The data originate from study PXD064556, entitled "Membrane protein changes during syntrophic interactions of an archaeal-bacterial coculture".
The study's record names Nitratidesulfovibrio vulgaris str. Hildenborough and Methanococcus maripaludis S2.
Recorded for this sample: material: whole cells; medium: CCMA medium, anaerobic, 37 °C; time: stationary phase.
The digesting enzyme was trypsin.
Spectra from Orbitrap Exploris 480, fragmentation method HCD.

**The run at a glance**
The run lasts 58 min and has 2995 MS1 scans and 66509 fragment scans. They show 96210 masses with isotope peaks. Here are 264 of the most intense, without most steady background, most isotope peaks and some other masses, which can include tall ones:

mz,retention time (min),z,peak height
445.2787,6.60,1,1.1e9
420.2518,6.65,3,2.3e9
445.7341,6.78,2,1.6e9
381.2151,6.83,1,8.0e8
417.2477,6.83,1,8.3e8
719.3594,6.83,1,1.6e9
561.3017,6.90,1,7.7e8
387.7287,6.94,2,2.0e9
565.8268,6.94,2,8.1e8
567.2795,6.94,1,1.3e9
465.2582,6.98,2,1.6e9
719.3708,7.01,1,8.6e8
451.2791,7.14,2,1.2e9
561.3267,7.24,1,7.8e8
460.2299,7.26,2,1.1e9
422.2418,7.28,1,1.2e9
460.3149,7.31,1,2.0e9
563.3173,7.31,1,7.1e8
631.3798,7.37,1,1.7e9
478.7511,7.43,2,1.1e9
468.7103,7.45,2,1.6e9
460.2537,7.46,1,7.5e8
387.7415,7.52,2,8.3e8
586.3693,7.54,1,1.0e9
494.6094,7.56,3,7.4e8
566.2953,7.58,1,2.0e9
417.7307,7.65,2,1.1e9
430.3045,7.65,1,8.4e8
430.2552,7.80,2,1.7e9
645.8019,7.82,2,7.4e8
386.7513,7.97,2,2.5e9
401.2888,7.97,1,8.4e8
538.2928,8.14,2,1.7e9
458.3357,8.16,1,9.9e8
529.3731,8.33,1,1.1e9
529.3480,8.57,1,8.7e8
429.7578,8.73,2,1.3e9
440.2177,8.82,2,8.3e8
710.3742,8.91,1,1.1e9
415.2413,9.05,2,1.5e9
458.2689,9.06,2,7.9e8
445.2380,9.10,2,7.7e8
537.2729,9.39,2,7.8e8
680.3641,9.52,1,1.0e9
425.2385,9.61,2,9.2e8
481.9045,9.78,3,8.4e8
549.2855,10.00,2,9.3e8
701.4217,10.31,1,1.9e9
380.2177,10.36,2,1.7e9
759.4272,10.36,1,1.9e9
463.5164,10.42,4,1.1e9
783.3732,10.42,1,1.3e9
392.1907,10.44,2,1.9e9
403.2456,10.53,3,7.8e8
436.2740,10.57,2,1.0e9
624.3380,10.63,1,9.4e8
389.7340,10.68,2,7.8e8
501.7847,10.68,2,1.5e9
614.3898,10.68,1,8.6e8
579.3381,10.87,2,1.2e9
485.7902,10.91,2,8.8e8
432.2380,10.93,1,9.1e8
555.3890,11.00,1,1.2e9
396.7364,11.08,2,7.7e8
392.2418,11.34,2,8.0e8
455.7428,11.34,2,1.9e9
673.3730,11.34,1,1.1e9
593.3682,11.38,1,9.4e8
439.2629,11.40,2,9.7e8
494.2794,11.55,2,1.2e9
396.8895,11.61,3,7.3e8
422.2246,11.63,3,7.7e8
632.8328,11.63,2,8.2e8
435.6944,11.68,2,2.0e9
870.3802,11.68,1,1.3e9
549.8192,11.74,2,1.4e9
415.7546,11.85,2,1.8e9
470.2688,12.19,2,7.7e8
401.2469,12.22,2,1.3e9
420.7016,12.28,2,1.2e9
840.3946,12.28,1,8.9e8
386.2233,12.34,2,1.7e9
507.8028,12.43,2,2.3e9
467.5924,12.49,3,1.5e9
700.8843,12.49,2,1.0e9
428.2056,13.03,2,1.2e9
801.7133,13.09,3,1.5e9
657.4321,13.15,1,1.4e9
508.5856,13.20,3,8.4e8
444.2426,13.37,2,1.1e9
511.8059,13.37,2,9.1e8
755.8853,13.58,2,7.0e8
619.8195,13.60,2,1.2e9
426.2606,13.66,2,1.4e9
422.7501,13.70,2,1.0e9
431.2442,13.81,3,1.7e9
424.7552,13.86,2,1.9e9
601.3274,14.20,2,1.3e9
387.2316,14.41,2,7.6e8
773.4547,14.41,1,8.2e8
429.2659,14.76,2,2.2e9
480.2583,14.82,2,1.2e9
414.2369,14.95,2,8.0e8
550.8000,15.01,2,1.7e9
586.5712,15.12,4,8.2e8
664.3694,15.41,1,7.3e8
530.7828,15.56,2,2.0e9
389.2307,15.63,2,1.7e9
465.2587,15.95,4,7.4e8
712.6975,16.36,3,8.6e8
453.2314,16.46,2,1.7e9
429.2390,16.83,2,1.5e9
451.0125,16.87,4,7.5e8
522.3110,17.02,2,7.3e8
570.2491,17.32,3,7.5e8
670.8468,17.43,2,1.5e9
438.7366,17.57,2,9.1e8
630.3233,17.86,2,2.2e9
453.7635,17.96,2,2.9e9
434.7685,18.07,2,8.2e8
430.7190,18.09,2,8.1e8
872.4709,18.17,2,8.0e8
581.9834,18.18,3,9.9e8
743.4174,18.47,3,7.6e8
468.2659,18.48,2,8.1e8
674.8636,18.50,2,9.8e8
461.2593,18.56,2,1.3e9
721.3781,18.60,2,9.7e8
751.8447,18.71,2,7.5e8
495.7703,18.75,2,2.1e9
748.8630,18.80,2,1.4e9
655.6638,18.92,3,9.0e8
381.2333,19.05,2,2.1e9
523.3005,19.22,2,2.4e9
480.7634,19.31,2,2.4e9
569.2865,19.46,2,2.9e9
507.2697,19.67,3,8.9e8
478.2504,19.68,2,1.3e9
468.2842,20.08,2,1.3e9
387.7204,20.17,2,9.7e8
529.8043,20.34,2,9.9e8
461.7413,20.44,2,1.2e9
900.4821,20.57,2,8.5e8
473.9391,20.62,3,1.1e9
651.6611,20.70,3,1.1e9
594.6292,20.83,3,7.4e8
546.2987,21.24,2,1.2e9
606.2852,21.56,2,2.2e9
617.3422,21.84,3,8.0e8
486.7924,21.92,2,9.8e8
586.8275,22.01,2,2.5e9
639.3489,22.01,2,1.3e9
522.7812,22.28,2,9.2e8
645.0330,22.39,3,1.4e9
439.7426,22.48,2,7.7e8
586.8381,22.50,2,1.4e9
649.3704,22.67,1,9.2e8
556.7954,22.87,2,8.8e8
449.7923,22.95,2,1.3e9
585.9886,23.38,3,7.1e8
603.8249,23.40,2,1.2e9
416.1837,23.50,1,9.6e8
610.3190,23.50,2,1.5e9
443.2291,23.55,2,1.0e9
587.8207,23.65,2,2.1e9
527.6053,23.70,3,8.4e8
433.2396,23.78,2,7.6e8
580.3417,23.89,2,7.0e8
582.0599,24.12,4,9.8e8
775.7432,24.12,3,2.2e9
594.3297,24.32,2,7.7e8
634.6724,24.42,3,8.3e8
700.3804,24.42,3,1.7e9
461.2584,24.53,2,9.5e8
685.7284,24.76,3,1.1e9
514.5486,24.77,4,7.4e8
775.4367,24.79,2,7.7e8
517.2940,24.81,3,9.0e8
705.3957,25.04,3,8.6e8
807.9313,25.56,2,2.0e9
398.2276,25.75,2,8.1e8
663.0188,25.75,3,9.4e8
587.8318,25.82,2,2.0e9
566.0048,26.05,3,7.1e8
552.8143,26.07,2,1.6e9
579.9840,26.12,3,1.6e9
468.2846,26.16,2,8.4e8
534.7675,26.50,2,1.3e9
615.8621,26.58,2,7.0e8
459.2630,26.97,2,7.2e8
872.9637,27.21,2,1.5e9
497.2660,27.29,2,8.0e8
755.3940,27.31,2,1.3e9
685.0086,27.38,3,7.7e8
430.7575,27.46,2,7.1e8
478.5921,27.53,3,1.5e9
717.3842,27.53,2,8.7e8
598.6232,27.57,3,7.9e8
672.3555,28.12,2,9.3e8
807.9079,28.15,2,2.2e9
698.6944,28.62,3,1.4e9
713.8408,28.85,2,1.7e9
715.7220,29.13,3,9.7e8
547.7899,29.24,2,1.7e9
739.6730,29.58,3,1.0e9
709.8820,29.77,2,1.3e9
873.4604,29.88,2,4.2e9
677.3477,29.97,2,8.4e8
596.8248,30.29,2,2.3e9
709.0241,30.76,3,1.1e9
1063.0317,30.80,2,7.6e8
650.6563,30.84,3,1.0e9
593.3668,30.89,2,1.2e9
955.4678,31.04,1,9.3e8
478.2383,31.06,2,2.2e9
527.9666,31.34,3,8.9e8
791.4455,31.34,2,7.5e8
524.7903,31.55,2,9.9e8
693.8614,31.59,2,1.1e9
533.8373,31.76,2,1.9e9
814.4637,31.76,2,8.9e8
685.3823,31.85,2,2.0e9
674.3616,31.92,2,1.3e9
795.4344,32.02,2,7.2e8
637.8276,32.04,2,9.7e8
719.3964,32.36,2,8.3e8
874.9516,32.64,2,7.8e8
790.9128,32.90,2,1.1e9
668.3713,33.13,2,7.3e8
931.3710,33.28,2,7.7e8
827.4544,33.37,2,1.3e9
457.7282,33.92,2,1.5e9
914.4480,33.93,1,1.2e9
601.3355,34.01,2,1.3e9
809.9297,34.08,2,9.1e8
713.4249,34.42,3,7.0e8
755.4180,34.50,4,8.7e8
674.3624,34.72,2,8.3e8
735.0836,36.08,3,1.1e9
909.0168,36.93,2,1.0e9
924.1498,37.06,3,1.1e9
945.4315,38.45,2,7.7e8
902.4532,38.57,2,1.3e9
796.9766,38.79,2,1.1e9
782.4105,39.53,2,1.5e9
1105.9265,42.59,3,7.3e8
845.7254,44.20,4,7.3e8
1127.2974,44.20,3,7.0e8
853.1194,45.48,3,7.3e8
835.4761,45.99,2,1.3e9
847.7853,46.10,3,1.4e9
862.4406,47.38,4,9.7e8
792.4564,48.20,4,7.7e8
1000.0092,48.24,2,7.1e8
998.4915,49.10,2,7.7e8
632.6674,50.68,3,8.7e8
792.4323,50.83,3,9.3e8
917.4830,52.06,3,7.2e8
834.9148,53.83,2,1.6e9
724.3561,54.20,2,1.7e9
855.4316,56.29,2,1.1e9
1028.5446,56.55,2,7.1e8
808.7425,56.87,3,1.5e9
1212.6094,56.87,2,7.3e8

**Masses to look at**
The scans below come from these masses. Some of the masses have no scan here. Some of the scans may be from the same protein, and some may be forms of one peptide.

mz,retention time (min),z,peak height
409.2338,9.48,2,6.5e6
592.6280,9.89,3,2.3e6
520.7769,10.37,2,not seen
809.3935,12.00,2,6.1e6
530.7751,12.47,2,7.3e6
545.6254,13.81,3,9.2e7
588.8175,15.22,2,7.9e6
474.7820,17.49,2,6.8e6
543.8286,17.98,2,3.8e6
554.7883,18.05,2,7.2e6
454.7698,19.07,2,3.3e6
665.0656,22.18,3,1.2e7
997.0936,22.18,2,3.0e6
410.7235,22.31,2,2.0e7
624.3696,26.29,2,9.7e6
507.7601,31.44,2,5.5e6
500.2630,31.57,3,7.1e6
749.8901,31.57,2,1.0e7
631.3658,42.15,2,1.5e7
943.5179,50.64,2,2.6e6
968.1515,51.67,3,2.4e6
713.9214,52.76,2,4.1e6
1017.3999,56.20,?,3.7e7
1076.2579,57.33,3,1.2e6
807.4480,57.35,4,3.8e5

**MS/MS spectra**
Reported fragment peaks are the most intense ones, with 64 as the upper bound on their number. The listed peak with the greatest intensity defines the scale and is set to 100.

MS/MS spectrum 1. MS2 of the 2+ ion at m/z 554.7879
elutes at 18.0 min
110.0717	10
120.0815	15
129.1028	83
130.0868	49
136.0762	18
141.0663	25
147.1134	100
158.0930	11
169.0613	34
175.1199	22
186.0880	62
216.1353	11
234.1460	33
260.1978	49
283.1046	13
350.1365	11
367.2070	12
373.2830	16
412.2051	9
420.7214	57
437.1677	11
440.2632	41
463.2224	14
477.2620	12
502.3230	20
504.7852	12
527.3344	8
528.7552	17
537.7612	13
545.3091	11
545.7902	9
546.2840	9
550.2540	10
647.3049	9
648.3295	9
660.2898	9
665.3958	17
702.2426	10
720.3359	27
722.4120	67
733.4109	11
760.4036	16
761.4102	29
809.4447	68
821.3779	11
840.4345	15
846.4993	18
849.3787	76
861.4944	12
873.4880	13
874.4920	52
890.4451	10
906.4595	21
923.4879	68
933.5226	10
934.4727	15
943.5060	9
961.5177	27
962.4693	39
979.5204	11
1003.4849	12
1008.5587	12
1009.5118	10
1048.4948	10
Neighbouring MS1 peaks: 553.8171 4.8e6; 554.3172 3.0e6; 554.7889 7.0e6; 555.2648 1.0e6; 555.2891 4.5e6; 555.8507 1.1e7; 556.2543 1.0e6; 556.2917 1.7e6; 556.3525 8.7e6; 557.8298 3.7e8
Interpretation: ANNSGYEIIK (99%)
Interpreted peaks:
129.1028,y1-18
130.0868,y1-17
136.0762,Y immonium
147.1134,y1
158.0930,a2
169.0613,b2-17
186.0880,b2
260.1978,y2
283.1046,b3-17
350.1365,internal GYE
373.2830,y3
437.1677,internal SGYE
463.2224,internal GYEI
502.3230,y4
665.3958,y5
722.4120,y6
809.4447,y7
821.3779,a8
849.3787,b8
906.4595,y8-17
923.4879,y8
934.4727,a9
962.4693,b9

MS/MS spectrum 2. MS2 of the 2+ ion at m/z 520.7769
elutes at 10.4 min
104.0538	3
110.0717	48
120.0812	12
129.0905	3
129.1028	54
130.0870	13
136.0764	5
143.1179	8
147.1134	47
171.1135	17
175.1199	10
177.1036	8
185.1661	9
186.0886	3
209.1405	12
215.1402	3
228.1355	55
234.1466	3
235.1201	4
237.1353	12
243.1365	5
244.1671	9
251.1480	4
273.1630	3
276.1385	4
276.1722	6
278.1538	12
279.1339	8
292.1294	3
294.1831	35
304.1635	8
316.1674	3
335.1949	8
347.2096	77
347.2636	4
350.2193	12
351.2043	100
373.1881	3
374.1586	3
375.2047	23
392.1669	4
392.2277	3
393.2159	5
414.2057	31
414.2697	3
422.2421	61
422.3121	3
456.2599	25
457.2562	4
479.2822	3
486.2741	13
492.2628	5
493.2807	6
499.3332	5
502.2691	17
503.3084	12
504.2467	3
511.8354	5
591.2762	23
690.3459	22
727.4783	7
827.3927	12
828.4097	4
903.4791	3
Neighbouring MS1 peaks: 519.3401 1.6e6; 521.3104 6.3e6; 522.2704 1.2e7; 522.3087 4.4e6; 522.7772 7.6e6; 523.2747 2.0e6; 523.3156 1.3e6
Interpretation: none found

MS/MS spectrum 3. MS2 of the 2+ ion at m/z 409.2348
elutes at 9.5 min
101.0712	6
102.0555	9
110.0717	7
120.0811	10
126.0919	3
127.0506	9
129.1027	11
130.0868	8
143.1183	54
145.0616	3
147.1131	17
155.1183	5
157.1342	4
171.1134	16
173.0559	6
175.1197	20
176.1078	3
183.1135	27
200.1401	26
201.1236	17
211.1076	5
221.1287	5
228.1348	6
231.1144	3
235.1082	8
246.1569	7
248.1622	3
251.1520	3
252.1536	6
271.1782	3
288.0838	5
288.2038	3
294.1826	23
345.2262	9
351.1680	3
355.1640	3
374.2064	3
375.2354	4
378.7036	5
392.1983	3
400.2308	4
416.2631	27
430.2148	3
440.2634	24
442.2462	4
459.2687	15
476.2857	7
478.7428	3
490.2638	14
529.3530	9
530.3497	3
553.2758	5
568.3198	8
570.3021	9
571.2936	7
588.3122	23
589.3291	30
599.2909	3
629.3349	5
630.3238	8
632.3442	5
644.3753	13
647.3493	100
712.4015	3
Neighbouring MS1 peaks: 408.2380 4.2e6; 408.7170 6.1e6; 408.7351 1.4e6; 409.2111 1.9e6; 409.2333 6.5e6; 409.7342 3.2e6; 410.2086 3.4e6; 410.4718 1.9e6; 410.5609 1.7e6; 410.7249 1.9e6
Interpretation: AVGNTSLR (99%)
Interpreted peaks:
143.1183,a2
171.1134,b2
175.1197,y1
200.1401,a3
228.1348,b3
271.1782,y2-17
288.2038,y2
375.2354,y3
476.2857,y4
629.3349,y6-18
630.3238,y6-17
647.3493,y6

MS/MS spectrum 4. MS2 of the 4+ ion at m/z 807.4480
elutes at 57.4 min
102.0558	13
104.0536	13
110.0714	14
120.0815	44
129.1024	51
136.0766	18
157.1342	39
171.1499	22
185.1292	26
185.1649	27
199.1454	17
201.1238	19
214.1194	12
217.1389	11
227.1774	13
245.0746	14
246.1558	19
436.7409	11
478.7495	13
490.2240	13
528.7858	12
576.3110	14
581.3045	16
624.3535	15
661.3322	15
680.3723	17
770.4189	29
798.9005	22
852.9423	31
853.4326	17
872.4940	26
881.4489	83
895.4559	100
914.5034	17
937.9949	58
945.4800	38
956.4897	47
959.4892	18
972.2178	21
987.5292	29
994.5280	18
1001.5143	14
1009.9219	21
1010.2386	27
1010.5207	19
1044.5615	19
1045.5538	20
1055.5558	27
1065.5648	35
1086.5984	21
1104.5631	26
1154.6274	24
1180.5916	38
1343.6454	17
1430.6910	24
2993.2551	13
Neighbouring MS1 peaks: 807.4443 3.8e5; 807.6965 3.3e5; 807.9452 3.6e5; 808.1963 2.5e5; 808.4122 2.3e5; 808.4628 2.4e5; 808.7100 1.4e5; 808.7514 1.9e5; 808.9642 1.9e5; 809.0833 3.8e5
Interpretation: VVPGALQNVFEVVIGGLEDFVVGNIGEDGRK (90%)
Interpreted peaks:
102.0558,E immonium
120.0815,F immonium
129.1024,y1-18
171.1499,a2
199.1454,b2
661.3322,y6
852.9423,y16(2+)
881.4489,y17(2+)
937.9949,y18(2+)
945.4800,y9
987.5292,y19(2+)
1044.5615,y10
1154.6274,b11

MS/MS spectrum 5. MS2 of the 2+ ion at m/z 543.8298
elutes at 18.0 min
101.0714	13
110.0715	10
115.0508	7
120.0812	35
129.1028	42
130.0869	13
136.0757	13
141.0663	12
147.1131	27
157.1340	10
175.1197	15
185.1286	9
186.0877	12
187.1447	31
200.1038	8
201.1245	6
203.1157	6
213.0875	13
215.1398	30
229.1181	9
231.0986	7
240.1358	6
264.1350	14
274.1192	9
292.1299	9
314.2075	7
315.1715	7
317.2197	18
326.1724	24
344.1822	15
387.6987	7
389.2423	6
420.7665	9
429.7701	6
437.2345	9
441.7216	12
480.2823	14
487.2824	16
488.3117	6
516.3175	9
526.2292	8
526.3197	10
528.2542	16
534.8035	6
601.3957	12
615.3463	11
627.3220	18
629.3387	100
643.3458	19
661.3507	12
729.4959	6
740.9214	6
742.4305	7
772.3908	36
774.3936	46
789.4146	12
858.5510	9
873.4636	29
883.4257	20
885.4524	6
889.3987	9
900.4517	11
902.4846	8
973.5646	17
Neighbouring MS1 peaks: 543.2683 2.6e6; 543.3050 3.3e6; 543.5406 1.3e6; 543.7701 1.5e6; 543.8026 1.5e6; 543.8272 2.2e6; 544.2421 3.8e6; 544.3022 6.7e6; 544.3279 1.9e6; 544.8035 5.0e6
Interpretation: IDEKLVLEK (90%)
Interpreted peaks:
129.1028,y1-18
130.0869,y1-17
147.1131,y1
201.1245,a2
229.1181,b2
389.2423,y3
420.7665,y7-18(2+)
429.7701,y7(2+)
487.2824,y8(2+)
488.3117,y4
601.3957,y5
729.4959,y6
973.5646,y8
Further peaks fit a co-eluting peptide: GGAQEYYGIK (2+, m/z 543.27): b2 115.0508, b3 186.0877, y3 317.2197, y4 480.2823, y5 643.3458, y6 772.3908, y7 900.4517

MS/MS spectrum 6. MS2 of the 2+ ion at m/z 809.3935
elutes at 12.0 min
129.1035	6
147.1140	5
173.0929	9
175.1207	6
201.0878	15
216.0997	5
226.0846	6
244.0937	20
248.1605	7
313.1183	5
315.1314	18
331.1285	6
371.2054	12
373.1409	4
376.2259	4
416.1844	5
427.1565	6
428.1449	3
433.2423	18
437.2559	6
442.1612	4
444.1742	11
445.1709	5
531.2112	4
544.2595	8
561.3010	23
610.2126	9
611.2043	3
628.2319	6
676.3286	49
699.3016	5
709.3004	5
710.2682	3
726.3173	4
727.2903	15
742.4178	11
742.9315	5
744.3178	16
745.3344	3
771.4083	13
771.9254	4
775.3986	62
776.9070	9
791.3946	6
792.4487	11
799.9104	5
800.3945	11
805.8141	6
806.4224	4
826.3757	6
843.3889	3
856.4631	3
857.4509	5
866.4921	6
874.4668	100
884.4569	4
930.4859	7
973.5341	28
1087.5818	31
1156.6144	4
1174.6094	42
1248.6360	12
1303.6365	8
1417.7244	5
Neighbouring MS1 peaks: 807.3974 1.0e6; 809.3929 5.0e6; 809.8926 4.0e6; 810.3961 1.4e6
Interpretation: AENESNVVVDQGQTK (99%)
Interpreted peaks:
129.1035,y1-18
147.1140,y1
173.0929,a2
201.0878,b2
216.0997,internal EN-28
226.0846,internal EN-18
244.0937,internal EN
248.1605,y2
313.1183,internal NES-18
315.1314,b3
331.1285,internal NES
433.2423,y4
444.1742,b4
445.1709,internal NESN
531.2112,b5
561.3010,y5
676.3286,y6
727.2903,b7-17
744.3178,b7
775.3986,y7
800.3945,precursor-18(2+)
843.3889,b8
856.4631,y8-18
874.4668,y8
973.5341,y9
1087.5818,y10
1174.6094,y11

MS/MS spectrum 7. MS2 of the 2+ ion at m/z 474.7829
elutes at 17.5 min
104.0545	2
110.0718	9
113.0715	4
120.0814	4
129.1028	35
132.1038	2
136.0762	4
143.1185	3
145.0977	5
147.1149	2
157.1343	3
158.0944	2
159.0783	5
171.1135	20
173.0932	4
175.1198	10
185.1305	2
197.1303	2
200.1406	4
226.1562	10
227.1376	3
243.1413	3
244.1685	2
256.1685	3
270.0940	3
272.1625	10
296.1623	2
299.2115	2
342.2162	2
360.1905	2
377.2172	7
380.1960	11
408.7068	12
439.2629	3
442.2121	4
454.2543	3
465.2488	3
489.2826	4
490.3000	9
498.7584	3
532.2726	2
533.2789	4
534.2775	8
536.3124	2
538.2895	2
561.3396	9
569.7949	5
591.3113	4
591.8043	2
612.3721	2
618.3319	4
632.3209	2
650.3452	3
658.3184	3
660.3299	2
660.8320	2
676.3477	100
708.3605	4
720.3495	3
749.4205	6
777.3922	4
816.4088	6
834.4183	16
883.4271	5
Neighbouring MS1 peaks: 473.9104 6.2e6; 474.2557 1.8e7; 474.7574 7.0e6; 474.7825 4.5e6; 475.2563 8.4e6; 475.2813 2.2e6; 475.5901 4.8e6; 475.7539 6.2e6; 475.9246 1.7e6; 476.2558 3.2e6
Interpretation: AKVNKFEI (90%)
Interpreted peaks:
120.0814,F immonium
132.1038,y1
200.1406,b2
299.2115,b3
439.2629,y7(2+)
536.3124,y4
650.3452,y5
749.4205,y6

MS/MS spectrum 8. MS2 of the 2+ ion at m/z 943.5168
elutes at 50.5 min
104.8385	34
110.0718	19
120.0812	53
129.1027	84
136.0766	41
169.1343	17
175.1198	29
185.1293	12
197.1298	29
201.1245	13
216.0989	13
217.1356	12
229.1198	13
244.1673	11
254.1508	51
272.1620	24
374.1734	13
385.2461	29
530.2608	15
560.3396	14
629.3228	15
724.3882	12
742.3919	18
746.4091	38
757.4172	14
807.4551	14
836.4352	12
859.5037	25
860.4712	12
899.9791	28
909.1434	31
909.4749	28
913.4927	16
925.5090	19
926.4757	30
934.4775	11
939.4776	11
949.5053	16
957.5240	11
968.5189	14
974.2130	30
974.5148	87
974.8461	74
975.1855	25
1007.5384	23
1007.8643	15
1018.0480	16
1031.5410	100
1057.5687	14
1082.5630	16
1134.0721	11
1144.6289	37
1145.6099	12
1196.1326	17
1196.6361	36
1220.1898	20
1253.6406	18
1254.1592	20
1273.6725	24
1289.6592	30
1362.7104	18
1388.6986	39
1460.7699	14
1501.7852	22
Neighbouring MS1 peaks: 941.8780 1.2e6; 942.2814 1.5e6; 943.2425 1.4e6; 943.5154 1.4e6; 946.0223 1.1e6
Interpretation: GTLLLDEIGDIGEALQTK (99%)
Interpreted peaks:
129.1027,y1-18
244.1673,a3
254.1508,b3-18
272.1620,b3
385.2461,b4
560.3396,y5
724.3882,b7-18
746.4091,y7
974.5148,y9
1031.5410,y10
1144.6289,y11
1273.6725,y12
1388.6986,y13
1501.7852,y14

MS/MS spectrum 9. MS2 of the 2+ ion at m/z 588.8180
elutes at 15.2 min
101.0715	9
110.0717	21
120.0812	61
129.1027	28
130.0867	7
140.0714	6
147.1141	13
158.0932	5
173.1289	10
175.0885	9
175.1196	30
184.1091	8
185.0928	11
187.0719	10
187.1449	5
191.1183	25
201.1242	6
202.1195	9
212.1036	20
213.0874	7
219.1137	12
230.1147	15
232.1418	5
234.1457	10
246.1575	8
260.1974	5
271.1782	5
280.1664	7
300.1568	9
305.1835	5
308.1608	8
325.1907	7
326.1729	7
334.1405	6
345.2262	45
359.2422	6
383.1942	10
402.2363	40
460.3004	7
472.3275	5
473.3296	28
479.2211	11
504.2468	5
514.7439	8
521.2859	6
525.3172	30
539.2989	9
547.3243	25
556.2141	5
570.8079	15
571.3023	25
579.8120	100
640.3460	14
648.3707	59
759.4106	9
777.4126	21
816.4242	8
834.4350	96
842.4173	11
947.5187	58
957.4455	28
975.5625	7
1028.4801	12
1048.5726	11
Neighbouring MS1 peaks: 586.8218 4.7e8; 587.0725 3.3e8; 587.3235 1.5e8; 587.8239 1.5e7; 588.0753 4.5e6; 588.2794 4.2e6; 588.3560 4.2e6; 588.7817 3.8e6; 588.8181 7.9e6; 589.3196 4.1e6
Interpretation: QTLGETSTLAR (50%); else QTIGETSTLAR (50%)
These differ only by I and L, which have the same mass.
Interpreted peaks (first sequence):
101.0715,a1
158.0932,y1-17
175.1196,y1
187.0719,internal GE
202.1195,a2
212.1036,b2-18
213.0874,b2-17
230.1147,b2
246.1575,y2
300.1568,internal LGE
325.1907,b3-18
326.1729,b3-17
359.2422,y3
383.1942,b4-17
547.3243,y5
579.8120,precursor-18(2+)
648.3707,y6
759.4106,y7-18
777.4126,y7
816.4242,y8-18
834.4350,y8
947.5187,y9
1048.5726,y10

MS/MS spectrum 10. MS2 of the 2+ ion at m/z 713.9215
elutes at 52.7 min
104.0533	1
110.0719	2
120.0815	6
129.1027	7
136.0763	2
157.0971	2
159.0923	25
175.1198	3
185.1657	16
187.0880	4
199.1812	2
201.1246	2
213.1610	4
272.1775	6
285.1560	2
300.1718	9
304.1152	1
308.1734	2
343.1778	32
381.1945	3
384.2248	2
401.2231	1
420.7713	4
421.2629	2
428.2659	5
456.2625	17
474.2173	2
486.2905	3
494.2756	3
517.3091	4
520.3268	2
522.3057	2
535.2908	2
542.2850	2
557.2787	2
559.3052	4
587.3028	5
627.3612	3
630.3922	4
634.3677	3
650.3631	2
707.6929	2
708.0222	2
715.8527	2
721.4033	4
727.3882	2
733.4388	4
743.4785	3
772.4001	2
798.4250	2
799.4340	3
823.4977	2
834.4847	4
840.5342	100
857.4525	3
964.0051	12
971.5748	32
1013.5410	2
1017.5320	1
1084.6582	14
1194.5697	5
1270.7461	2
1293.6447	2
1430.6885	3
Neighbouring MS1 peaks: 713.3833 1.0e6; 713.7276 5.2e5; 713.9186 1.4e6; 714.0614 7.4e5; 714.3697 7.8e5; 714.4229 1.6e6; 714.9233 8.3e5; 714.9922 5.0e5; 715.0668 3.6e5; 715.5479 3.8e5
Interpretation: GVWLMPLLSVVGR (99%)
Interpreted peaks:
104.0533,M immonium
129.1027,a2
157.0971,b2
159.0923,W immonium
175.1198,y1
201.1246,internal LS
272.1775,internal WL-28
300.1718,internal WL
343.1778,b3
420.7713,y8(2+)
428.2659,a4
456.2625,b4
486.2905,y9(2+)
517.3091,y5
559.3052,a5
587.3028,b5
627.3612,y11-17(2+)
630.3922,y6
743.4785,y7
840.5342,y8
971.5748,y9
1084.6582,y10
1270.7461,y11

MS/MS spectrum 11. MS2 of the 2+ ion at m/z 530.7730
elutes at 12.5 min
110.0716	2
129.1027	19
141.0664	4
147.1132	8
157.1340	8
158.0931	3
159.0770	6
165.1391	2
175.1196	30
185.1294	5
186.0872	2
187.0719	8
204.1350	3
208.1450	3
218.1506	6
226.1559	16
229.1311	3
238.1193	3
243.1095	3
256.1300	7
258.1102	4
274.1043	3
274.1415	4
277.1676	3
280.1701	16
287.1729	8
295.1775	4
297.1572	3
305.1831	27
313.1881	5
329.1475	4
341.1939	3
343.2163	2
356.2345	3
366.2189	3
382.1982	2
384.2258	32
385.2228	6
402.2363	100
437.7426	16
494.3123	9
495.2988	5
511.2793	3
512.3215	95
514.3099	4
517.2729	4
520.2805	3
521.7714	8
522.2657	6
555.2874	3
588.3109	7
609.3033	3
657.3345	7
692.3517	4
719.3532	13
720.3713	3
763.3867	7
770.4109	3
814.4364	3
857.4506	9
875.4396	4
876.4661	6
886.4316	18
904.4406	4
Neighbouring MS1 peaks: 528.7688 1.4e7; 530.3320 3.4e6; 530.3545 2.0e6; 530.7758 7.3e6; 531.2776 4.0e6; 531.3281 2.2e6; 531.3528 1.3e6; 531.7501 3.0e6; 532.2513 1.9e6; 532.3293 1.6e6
Interpretation: ANGVMAAEAAR (90%)
Interpreted peaks:
158.0931,a2
175.1196,y1
186.0872,b2
229.1311,y2-17
243.1095,b3
517.2729,y5
588.3109,y6
719.3532,y7
875.4396,y9

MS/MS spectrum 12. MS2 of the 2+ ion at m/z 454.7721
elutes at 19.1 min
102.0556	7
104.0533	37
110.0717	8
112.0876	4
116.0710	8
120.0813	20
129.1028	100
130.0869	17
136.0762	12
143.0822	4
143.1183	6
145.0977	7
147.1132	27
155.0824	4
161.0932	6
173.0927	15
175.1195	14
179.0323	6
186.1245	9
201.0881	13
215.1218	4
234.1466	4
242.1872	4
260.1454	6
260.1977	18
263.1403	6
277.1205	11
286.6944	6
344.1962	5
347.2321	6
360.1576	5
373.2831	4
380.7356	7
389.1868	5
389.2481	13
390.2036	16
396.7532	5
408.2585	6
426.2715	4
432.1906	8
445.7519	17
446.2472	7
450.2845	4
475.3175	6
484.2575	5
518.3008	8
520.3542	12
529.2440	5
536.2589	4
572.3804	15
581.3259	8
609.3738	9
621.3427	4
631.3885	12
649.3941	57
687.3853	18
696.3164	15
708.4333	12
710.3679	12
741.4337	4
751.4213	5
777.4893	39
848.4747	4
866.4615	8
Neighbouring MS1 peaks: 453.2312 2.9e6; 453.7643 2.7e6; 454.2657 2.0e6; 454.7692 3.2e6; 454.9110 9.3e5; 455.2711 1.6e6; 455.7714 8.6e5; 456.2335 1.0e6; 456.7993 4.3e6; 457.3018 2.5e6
Interpretation: MKEFIIK (99%)
Interpreted peaks:
102.0556,E immonium
104.0533,M immonium
120.0813,F immonium
129.1028,y1-18
130.0869,y1-17
147.1132,y1
242.1872,y2-18
260.1454,b2
260.1977,y2
373.2831,y3
380.7356,y6-17(2+)
389.1868,b3
389.2481,y6(2+)
390.2036,internal EFI
518.3008,internal KEFI
520.3542,y4
536.2589,b4
631.3885,y5-18
649.3941,y5
777.4893,y6

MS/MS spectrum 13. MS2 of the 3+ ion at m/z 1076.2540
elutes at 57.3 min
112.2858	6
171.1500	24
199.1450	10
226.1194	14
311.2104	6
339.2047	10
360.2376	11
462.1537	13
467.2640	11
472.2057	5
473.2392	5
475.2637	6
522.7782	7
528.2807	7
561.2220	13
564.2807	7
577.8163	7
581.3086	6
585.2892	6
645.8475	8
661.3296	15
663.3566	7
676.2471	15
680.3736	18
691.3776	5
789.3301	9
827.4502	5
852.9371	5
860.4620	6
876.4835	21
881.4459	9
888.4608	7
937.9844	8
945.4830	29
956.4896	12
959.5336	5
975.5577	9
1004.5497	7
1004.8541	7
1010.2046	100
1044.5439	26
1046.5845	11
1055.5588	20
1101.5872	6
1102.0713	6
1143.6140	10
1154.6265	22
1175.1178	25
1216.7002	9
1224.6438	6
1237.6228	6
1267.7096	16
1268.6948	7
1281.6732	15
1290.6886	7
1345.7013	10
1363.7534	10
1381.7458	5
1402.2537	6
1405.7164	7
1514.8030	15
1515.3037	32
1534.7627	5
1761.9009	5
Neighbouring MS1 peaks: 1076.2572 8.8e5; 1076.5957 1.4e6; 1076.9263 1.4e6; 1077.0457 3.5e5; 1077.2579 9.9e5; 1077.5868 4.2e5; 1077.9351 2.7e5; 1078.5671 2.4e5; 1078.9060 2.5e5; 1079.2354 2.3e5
The same neutral mass as scan 4, in a different charge state and at about the same time. Recurring here: scan 4's b2, b11, y6, y9, y10, y16(2+), y17(2+) and y18(2+).
Interpretation: VVPGALQNVFEVVIGGLEDFVVGNIGEDGRK (99%)
Interpreted peaks:
171.1500,a2
199.1450,b2
226.1194,internal PGA
339.2047,internal PGAL
360.2376,y3
467.2640,internal PGALQ
473.2392,y9(2+)
475.2637,y4
522.7782,y10(2+)
581.3086,internal PGALQN
645.8475,y12(2+)
661.3296,y6
852.9371,y16(2+)
881.4459,y17(2+)
888.4608,y8
937.9844,y18(2+)
945.4830,y9
1010.2046,y29(3+)
1044.5439,y10
1101.5872,y21(2+)
1143.6140,y11
1154.6265,b11
1175.1178,y22(2+)
1224.6438,y23(2+)
1281.6732,y24(2+)
1290.6886,y12
1345.7013,y25(2+)
1402.2537,y26(2+)
1405.7164,y13
1514.8030,y29(2+)
1515.3037,y29(2+) isotope
1534.7627,y14
1761.9009,y17

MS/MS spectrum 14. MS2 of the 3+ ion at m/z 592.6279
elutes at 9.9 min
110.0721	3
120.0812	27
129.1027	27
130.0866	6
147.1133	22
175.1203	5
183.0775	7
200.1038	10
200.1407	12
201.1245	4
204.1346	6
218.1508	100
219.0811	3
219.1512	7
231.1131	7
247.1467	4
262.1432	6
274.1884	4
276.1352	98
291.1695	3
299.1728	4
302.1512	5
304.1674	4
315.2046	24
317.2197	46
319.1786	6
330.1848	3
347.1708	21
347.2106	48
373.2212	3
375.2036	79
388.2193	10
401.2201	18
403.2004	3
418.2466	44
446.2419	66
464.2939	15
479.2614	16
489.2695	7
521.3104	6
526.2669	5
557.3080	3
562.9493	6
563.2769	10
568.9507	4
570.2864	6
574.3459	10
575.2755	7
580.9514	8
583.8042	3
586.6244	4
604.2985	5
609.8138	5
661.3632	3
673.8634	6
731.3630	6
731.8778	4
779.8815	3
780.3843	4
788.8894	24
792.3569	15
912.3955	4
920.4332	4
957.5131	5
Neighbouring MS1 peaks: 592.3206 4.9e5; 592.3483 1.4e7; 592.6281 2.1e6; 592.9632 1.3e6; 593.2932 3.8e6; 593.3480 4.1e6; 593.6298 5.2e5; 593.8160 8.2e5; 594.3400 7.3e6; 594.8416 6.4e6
Interpretation: AQDDKGKLQGMDTPSGK (99%)
Interpreted peaks:
129.1027,y1-18
130.0866,y1-17
147.1133,y1
183.0775,b2-17
200.1038,b2
204.1346,y2
291.1695,y3
388.2193,y4
489.2695,y5
568.9507,y16(3+)
586.6244,precursor-18(3+)
604.2985,y6
609.8138,y12(2+)
673.8634,y13(2+)
731.3630,y14(2+)
779.8815,y15-18(2+)
780.3843,y15-17(2+)
788.8894,y15(2+)
792.3569,y8

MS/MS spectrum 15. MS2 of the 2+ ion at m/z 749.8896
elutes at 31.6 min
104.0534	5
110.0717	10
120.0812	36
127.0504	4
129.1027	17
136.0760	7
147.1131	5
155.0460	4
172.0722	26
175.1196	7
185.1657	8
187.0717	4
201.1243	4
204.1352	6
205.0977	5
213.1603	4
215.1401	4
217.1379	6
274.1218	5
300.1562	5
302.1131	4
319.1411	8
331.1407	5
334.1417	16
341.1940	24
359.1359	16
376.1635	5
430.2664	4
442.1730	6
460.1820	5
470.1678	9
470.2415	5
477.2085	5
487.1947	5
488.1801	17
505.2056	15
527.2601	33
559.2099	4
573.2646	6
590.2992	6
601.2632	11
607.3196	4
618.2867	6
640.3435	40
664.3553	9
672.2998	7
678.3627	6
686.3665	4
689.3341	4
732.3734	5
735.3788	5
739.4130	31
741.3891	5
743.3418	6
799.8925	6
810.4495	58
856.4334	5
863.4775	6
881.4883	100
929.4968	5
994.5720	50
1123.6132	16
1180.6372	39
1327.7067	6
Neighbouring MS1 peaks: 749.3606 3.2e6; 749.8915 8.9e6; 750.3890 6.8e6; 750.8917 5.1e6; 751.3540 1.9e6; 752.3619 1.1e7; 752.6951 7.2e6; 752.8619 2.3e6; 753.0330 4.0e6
Interpretation: GNFGEIAAVLGEHGK (99%)
Interpreted peaks:
110.0717,H immonium
120.0812,F immonium
129.1027,y1-18
147.1131,y1
155.0460,b2-17
172.0722,b2
185.1657,internal VL-28
187.0717,internal GE
204.1352,y2
205.0977,internal FG
213.1603,internal VL
300.1562,internal GEI
302.1131,b3-17
319.1411,b3
334.1417,internal FGE
341.1940,y3
359.1359,b4-17
376.1635,b4
470.2415,y4
477.2085,a5
487.1947,b5-18
488.1801,b5-17
505.2056,b5
527.2601,y5
590.2992,a6
601.2632,b6-17
618.2867,b6
640.3435,y6
664.3553,y13(2+)
672.2998,b7-17
689.3341,b7
739.4130,y7
743.3418,b8-17
810.4495,y8
863.4775,y9-18
881.4883,y9
994.5720,y10
1123.6132,y11
1180.6372,y12
1327.7067,y13

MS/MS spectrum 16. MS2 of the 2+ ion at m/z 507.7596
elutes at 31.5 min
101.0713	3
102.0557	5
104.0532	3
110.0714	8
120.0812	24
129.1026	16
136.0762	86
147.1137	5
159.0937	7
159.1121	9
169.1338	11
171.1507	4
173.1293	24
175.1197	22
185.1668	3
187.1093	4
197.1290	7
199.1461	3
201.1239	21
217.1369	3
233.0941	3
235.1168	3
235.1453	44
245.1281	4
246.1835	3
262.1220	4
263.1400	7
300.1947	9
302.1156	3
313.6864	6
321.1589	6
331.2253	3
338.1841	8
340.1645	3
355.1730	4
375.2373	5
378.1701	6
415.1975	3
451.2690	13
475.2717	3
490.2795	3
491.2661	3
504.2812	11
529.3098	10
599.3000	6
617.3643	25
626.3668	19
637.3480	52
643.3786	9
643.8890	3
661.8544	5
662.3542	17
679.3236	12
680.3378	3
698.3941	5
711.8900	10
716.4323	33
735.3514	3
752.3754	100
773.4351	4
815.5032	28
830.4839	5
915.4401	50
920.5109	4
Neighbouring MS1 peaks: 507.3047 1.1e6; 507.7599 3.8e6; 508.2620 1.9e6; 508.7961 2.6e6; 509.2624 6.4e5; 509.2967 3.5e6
Interpretation: VYDWLYR (99%)
Interpreted peaks:
136.0762,Y immonium
159.0937,W immonium
175.1197,y1
235.1453,a2
245.1281,b2-18
263.1400,b2
302.1156,internal DW
321.1589,y2-17
338.1841,y2
378.1701,b3
415.1975,internal DWL
451.2690,y3
637.3480,y4
735.3514,y5-17
752.3754,y5
915.4401,y6

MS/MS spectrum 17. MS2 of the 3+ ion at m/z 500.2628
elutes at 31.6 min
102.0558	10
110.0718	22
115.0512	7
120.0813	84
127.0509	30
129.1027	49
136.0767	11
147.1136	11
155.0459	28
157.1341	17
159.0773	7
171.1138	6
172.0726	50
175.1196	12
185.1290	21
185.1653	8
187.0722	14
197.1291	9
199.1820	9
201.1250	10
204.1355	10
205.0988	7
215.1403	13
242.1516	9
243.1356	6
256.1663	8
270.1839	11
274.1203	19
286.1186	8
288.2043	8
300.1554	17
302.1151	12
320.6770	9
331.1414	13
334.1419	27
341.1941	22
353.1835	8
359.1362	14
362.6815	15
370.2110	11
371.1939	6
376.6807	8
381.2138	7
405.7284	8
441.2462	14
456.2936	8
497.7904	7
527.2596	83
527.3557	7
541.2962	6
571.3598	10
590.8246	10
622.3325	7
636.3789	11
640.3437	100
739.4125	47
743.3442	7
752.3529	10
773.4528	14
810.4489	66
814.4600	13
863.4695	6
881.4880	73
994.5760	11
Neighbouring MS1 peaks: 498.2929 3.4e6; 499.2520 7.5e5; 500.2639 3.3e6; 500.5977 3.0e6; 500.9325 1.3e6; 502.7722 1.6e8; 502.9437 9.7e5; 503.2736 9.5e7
The same neutral mass as scan 15, in a different charge state and at about the same time. Shared peaks include that scan's y2, y3, y5, y6, y7, y8, y9 and y10.
Interpretation: GNFGEIAAVLGEHGK (99%)
Interpreted peaks:
102.0558,E immonium
110.0718,H immonium
120.0813,F immonium
129.1027,y1-18
147.1136,y1
155.0459,b2-17
157.1341,internal IA-28
159.0773,internal GE-28
171.1138,internal AV
172.0726,b2
185.1290,internal IA
187.0722,internal GE
204.1355,y2
205.0988,internal FG
215.1403,internal EI-28
242.1516,internal AAV
243.1356,internal EI
256.1663,internal IAA
270.1839,internal VLG
300.1554,internal GEI
302.1151,b3-17
320.6770,y6(2+)
334.1419,internal FGE
341.1941,y3
359.1362,b4-17
370.2110,y7(2+)
371.1939,internal GEIA
405.7284,y8(2+)
441.2462,y9(2+)
497.7904,y10(2+)
527.2596,y5
590.8246,y12(2+)
622.3325,y6-18
640.3437,y6
739.4125,y7
743.3442,b8-17
810.4489,y8
863.4695,y9-18
881.4880,y9
994.5760,y10

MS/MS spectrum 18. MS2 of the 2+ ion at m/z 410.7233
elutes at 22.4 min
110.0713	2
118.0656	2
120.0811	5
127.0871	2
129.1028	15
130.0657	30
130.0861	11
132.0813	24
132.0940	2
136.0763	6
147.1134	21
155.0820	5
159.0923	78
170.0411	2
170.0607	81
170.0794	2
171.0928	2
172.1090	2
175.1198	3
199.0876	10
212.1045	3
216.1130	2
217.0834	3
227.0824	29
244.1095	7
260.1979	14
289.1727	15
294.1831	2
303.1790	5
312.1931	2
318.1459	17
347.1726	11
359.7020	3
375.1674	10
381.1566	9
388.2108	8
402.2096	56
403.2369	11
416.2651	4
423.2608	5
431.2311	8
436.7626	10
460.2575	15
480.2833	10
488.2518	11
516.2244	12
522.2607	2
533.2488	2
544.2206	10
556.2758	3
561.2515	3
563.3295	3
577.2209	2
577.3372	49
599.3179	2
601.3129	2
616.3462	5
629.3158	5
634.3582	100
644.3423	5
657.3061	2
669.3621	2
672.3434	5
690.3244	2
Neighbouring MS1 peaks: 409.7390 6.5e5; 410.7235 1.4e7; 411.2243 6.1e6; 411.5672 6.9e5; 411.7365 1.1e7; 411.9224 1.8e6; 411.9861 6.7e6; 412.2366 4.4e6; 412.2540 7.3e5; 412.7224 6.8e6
Interpretation: WGPGYIK (99%)
Interpreted peaks:
127.0871,internal GP-28
129.1028,y1-18
130.0861,y1-17
136.0763,Y immonium
147.1134,y1
155.0820,internal GP
159.0923,W immonium
212.1045,internal GPG
216.1130,a2
244.1095,b2
260.1979,y2
289.1727,y5(2+)
318.1459,internal PGY
375.1674,internal GPGY
402.2096,precursor-17(2+)
423.2608,y3
431.2311,internal PGYI
480.2833,y4
533.2488,a5
561.2515,b5
577.3372,y5
634.3582,y6

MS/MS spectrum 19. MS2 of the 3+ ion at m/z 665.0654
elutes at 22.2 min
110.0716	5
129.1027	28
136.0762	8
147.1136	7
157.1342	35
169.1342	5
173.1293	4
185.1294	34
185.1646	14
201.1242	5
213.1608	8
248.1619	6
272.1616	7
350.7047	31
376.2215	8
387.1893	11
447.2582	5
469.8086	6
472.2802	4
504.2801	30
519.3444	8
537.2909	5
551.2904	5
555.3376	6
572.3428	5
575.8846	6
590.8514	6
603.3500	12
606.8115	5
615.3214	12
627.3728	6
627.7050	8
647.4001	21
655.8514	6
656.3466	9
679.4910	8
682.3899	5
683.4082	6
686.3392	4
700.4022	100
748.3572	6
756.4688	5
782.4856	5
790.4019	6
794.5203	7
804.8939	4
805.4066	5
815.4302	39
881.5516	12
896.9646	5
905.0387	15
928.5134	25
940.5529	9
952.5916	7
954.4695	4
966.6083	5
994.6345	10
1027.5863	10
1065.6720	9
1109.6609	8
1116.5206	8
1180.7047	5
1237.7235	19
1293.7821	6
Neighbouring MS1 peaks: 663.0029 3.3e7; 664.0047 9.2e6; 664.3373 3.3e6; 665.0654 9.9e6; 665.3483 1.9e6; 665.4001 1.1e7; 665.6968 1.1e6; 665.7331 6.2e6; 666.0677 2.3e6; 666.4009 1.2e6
Interpretation: IASDLKKPIVLDPVGAGATK (99%)
Interpreted peaks:
129.1027,y1-18
147.1136,y1
157.1342,a2
185.1294,b2
185.1646,internal IV-28
213.1608,internal IV
248.1619,y2
272.1616,b3
350.7047,y8(2+)
376.2215,y4
387.1893,b4
447.2582,y5
504.2801,y6
603.3500,y7
627.3728,y19(3+)
627.7050,y19(3+) isotope
647.4001,b12(2+)
682.3899,y8-18
683.4082,y14(2+)
700.4022,y8
756.4688,b7
815.4302,y9
905.0387,y18(2+)
928.5134,y10
940.5529,y19(2+)
966.6083,b9
1027.5863,y11
1065.6720,b10
1237.7235,y13
1293.7821,b12

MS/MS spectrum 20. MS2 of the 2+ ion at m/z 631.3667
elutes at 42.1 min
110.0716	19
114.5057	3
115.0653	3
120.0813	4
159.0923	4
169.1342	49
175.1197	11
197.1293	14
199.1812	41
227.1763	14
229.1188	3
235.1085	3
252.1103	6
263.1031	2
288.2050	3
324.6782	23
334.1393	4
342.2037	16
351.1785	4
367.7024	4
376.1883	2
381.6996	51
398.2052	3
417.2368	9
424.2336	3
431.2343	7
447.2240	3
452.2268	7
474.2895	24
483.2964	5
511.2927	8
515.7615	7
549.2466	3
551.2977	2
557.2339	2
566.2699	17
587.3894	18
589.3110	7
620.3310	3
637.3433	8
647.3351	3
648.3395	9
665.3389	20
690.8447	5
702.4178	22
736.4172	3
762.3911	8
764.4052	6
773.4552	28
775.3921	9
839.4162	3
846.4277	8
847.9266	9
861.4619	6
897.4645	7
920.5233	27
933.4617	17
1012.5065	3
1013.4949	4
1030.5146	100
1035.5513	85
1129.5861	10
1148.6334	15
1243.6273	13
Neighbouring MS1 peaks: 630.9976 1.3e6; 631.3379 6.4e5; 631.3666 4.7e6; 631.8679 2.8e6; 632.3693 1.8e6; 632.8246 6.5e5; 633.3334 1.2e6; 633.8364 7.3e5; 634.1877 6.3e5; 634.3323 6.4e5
Interpretation: ILDFADISVLR (99%)
Interpreted peaks:
120.0813,F immonium
175.1197,y1
199.1812,a2
227.1763,b2
288.2050,y2
334.1393,internal DFA
342.2037,b3
376.1883,internal LDF
447.2240,internal LDFA
587.3894,y5
702.4178,y6
773.4552,y7
920.5233,y8
1035.5513,y9
1148.6334,y10

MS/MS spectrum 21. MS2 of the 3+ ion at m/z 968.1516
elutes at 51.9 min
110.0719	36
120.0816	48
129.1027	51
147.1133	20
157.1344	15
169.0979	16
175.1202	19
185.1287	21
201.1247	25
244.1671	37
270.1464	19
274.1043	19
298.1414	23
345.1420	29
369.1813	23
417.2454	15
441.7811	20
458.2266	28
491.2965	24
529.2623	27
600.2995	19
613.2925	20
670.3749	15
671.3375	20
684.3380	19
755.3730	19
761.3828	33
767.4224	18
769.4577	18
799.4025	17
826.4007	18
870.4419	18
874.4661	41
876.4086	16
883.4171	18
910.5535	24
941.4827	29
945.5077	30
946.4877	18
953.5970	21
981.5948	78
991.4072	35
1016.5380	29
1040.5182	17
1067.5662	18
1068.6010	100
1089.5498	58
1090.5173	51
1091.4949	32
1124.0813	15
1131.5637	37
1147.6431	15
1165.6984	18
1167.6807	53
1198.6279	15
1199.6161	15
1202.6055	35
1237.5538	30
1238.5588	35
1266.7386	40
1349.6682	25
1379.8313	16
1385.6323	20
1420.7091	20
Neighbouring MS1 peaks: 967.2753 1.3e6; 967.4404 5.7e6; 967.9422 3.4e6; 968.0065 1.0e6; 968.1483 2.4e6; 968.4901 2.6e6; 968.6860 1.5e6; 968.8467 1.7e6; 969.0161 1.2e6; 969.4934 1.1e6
Interpretation: SDAALAAAQAAEAAAAGAAFADAALNTEAQAK (99%)
Interpreted peaks:
120.0816,F immonium
129.1027,y1-18
147.1133,y1
201.1247,y2-17
274.1043,b3
345.1420,b4
417.2454,y4
458.2266,b5
529.2623,b6
600.2995,b7
671.3375,b8
761.3828,y7
799.4025,b9
870.4419,b10
874.4661,y8
941.4827,b11
945.5077,y9
1016.5380,y10
1131.5637,y11
1202.6055,y12
1349.6682,y13
1420.7091,y14
Further peaks fit a co-eluting peptide: TAGVDLLVVPQVIDLVER (2+, m/z 968.56): y1 175.1202, b7 670.3749, y10 1167.6807, y11 1266.7386, y12 1379.8313

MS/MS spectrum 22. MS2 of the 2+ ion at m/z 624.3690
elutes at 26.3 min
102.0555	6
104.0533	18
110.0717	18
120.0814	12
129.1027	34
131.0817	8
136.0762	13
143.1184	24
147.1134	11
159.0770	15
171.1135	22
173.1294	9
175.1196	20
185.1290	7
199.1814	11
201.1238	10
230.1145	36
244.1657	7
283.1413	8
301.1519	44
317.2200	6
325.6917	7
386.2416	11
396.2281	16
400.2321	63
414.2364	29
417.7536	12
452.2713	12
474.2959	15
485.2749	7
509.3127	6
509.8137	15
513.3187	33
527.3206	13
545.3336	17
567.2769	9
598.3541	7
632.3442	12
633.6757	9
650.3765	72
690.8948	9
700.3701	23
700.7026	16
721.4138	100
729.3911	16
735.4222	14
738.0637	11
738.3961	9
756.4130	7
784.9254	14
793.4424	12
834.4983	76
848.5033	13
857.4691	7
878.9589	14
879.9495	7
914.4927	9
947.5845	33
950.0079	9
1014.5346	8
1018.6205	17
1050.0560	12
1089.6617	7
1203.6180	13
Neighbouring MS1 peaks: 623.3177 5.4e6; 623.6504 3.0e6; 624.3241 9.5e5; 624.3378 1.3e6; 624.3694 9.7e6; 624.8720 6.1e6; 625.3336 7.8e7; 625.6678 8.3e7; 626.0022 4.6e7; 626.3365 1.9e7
Interpretation: SAAALLAHLPAGR (99%)
Interpreted peaks:
110.0717,H immonium
131.0817,a2
159.0770,b2
175.1196,y1
185.1290,internal AL
230.1145,b3
283.1413,b4-18
301.1519,b4
325.6917,y6(2+)
386.2416,a5
396.2281,b5-18
400.2321,y4
414.2364,b5
417.7536,y8(2+)
474.2959,y9(2+)
509.3127,b6-18
509.8137,y10(2+)
513.3187,y5
527.3206,b6
545.3336,y11(2+)
598.3541,b7
650.3765,y6
721.4138,y7
735.4222,b8
834.4983,y8
848.5033,b9
947.5845,y9
1018.6205,y10
1089.6617,y11

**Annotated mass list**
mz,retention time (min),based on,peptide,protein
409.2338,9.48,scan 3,AVGNTSLR,"Iron-sulfur cluster-binding protein, putative (Q72DM1)"
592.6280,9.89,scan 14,AQDDKGKLQGMDTPSGK,DVU_2133
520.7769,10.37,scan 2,no label,-
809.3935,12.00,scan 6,AENESNVVVDQGQTK,DVU_2133
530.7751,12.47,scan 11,ANGVMAAEAAR,DVU_2133
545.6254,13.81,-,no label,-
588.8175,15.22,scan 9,QTLGETSTLAR (I or L uncertain),"Iron-sulfur cluster-binding protein, putative (Q72DM1)"
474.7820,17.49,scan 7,AKVNKFEI,thiM
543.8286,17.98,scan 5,IDEKLVLEK,thiM
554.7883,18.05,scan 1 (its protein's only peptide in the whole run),ANNSGYEIIK,mptG (rests on one peptide)
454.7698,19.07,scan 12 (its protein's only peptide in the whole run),MKEFIIK,trmY (rests on one peptide)
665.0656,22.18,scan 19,IASDLKKPIVLDPVGAGATK,thiM
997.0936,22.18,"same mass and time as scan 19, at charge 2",IASDLKKPIVLDPVGAGATK,thiM
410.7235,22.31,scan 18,WGPGYIK,atpB
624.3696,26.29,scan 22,SAAALLAHLPAGR,cbiKc
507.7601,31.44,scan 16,VYDWLYR,thiM
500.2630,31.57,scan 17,GNFGEIAAVLGEHGK,thiM
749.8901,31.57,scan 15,GNFGEIAAVLGEHGK,thiM
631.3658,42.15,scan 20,ILDFADISVLR,thiM
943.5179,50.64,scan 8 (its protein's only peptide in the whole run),GTLLLDEIGDIGEALQTK,Sigma-54 dependent DNA-binding response regulator (Q72EN8) (rests on one peptide)
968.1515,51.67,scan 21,SDAALAAAQAAEAAAAGAAFADAALNTEAQAK,DVU_2133
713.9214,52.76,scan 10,GVWLMPLLSVVGR,cbiKc
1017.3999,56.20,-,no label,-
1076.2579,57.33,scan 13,VVPGALQNVFEVVIGGLEDFVVGNIGEDGRK,atpB
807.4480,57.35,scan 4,VVPGALQNVFEVVIGGLEDFVVGNIGEDGRK,atpB

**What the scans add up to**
- Scans 3 and 9: 2 peptides of Iron-sulfur cluster-binding protein, putative (DVU_0908, Q72DM1, Nitratidesulfovibrio vulgaris). These scans cover residues 25-35 and 491-498 of its 543 residues.
- Scans 4, 13 and 18: 2 peptides of ATP synthase subunit a (atpB, Q72DL1, Nitratidesulfovibrio vulgaris). These scans cover residues 55-85 and 138-144 of its 233 residues.
- Scans 5, 7, 15, 16, 17, 19 and 20: 6 peptides of Hydroxyethylthiazole kinase (thiM, Q6LY53, Methanococcus maripaludis). These scans cover residues 81-100, 109-134 and 243-266 of its 266 residues.
- Scans 6, 11, 14 and 21: 4 peptides of UPF0324 membrane protein DVU_2133 (DVU_2133, Q72A64, Nitratidesulfovibrio vulgaris). These scans cover residues 2-16, 58-68, 79-95 and 140-171 of its 579 residues.
- Scans 10 and 22: 2 peptides of Sirohydrochlorin cobaltochelatase CbiKC (cbiKc, Q72CB8, Nitratidesulfovibrio vulgaris). These scans cover residues 143-155 and 215-227 of its 282 residues.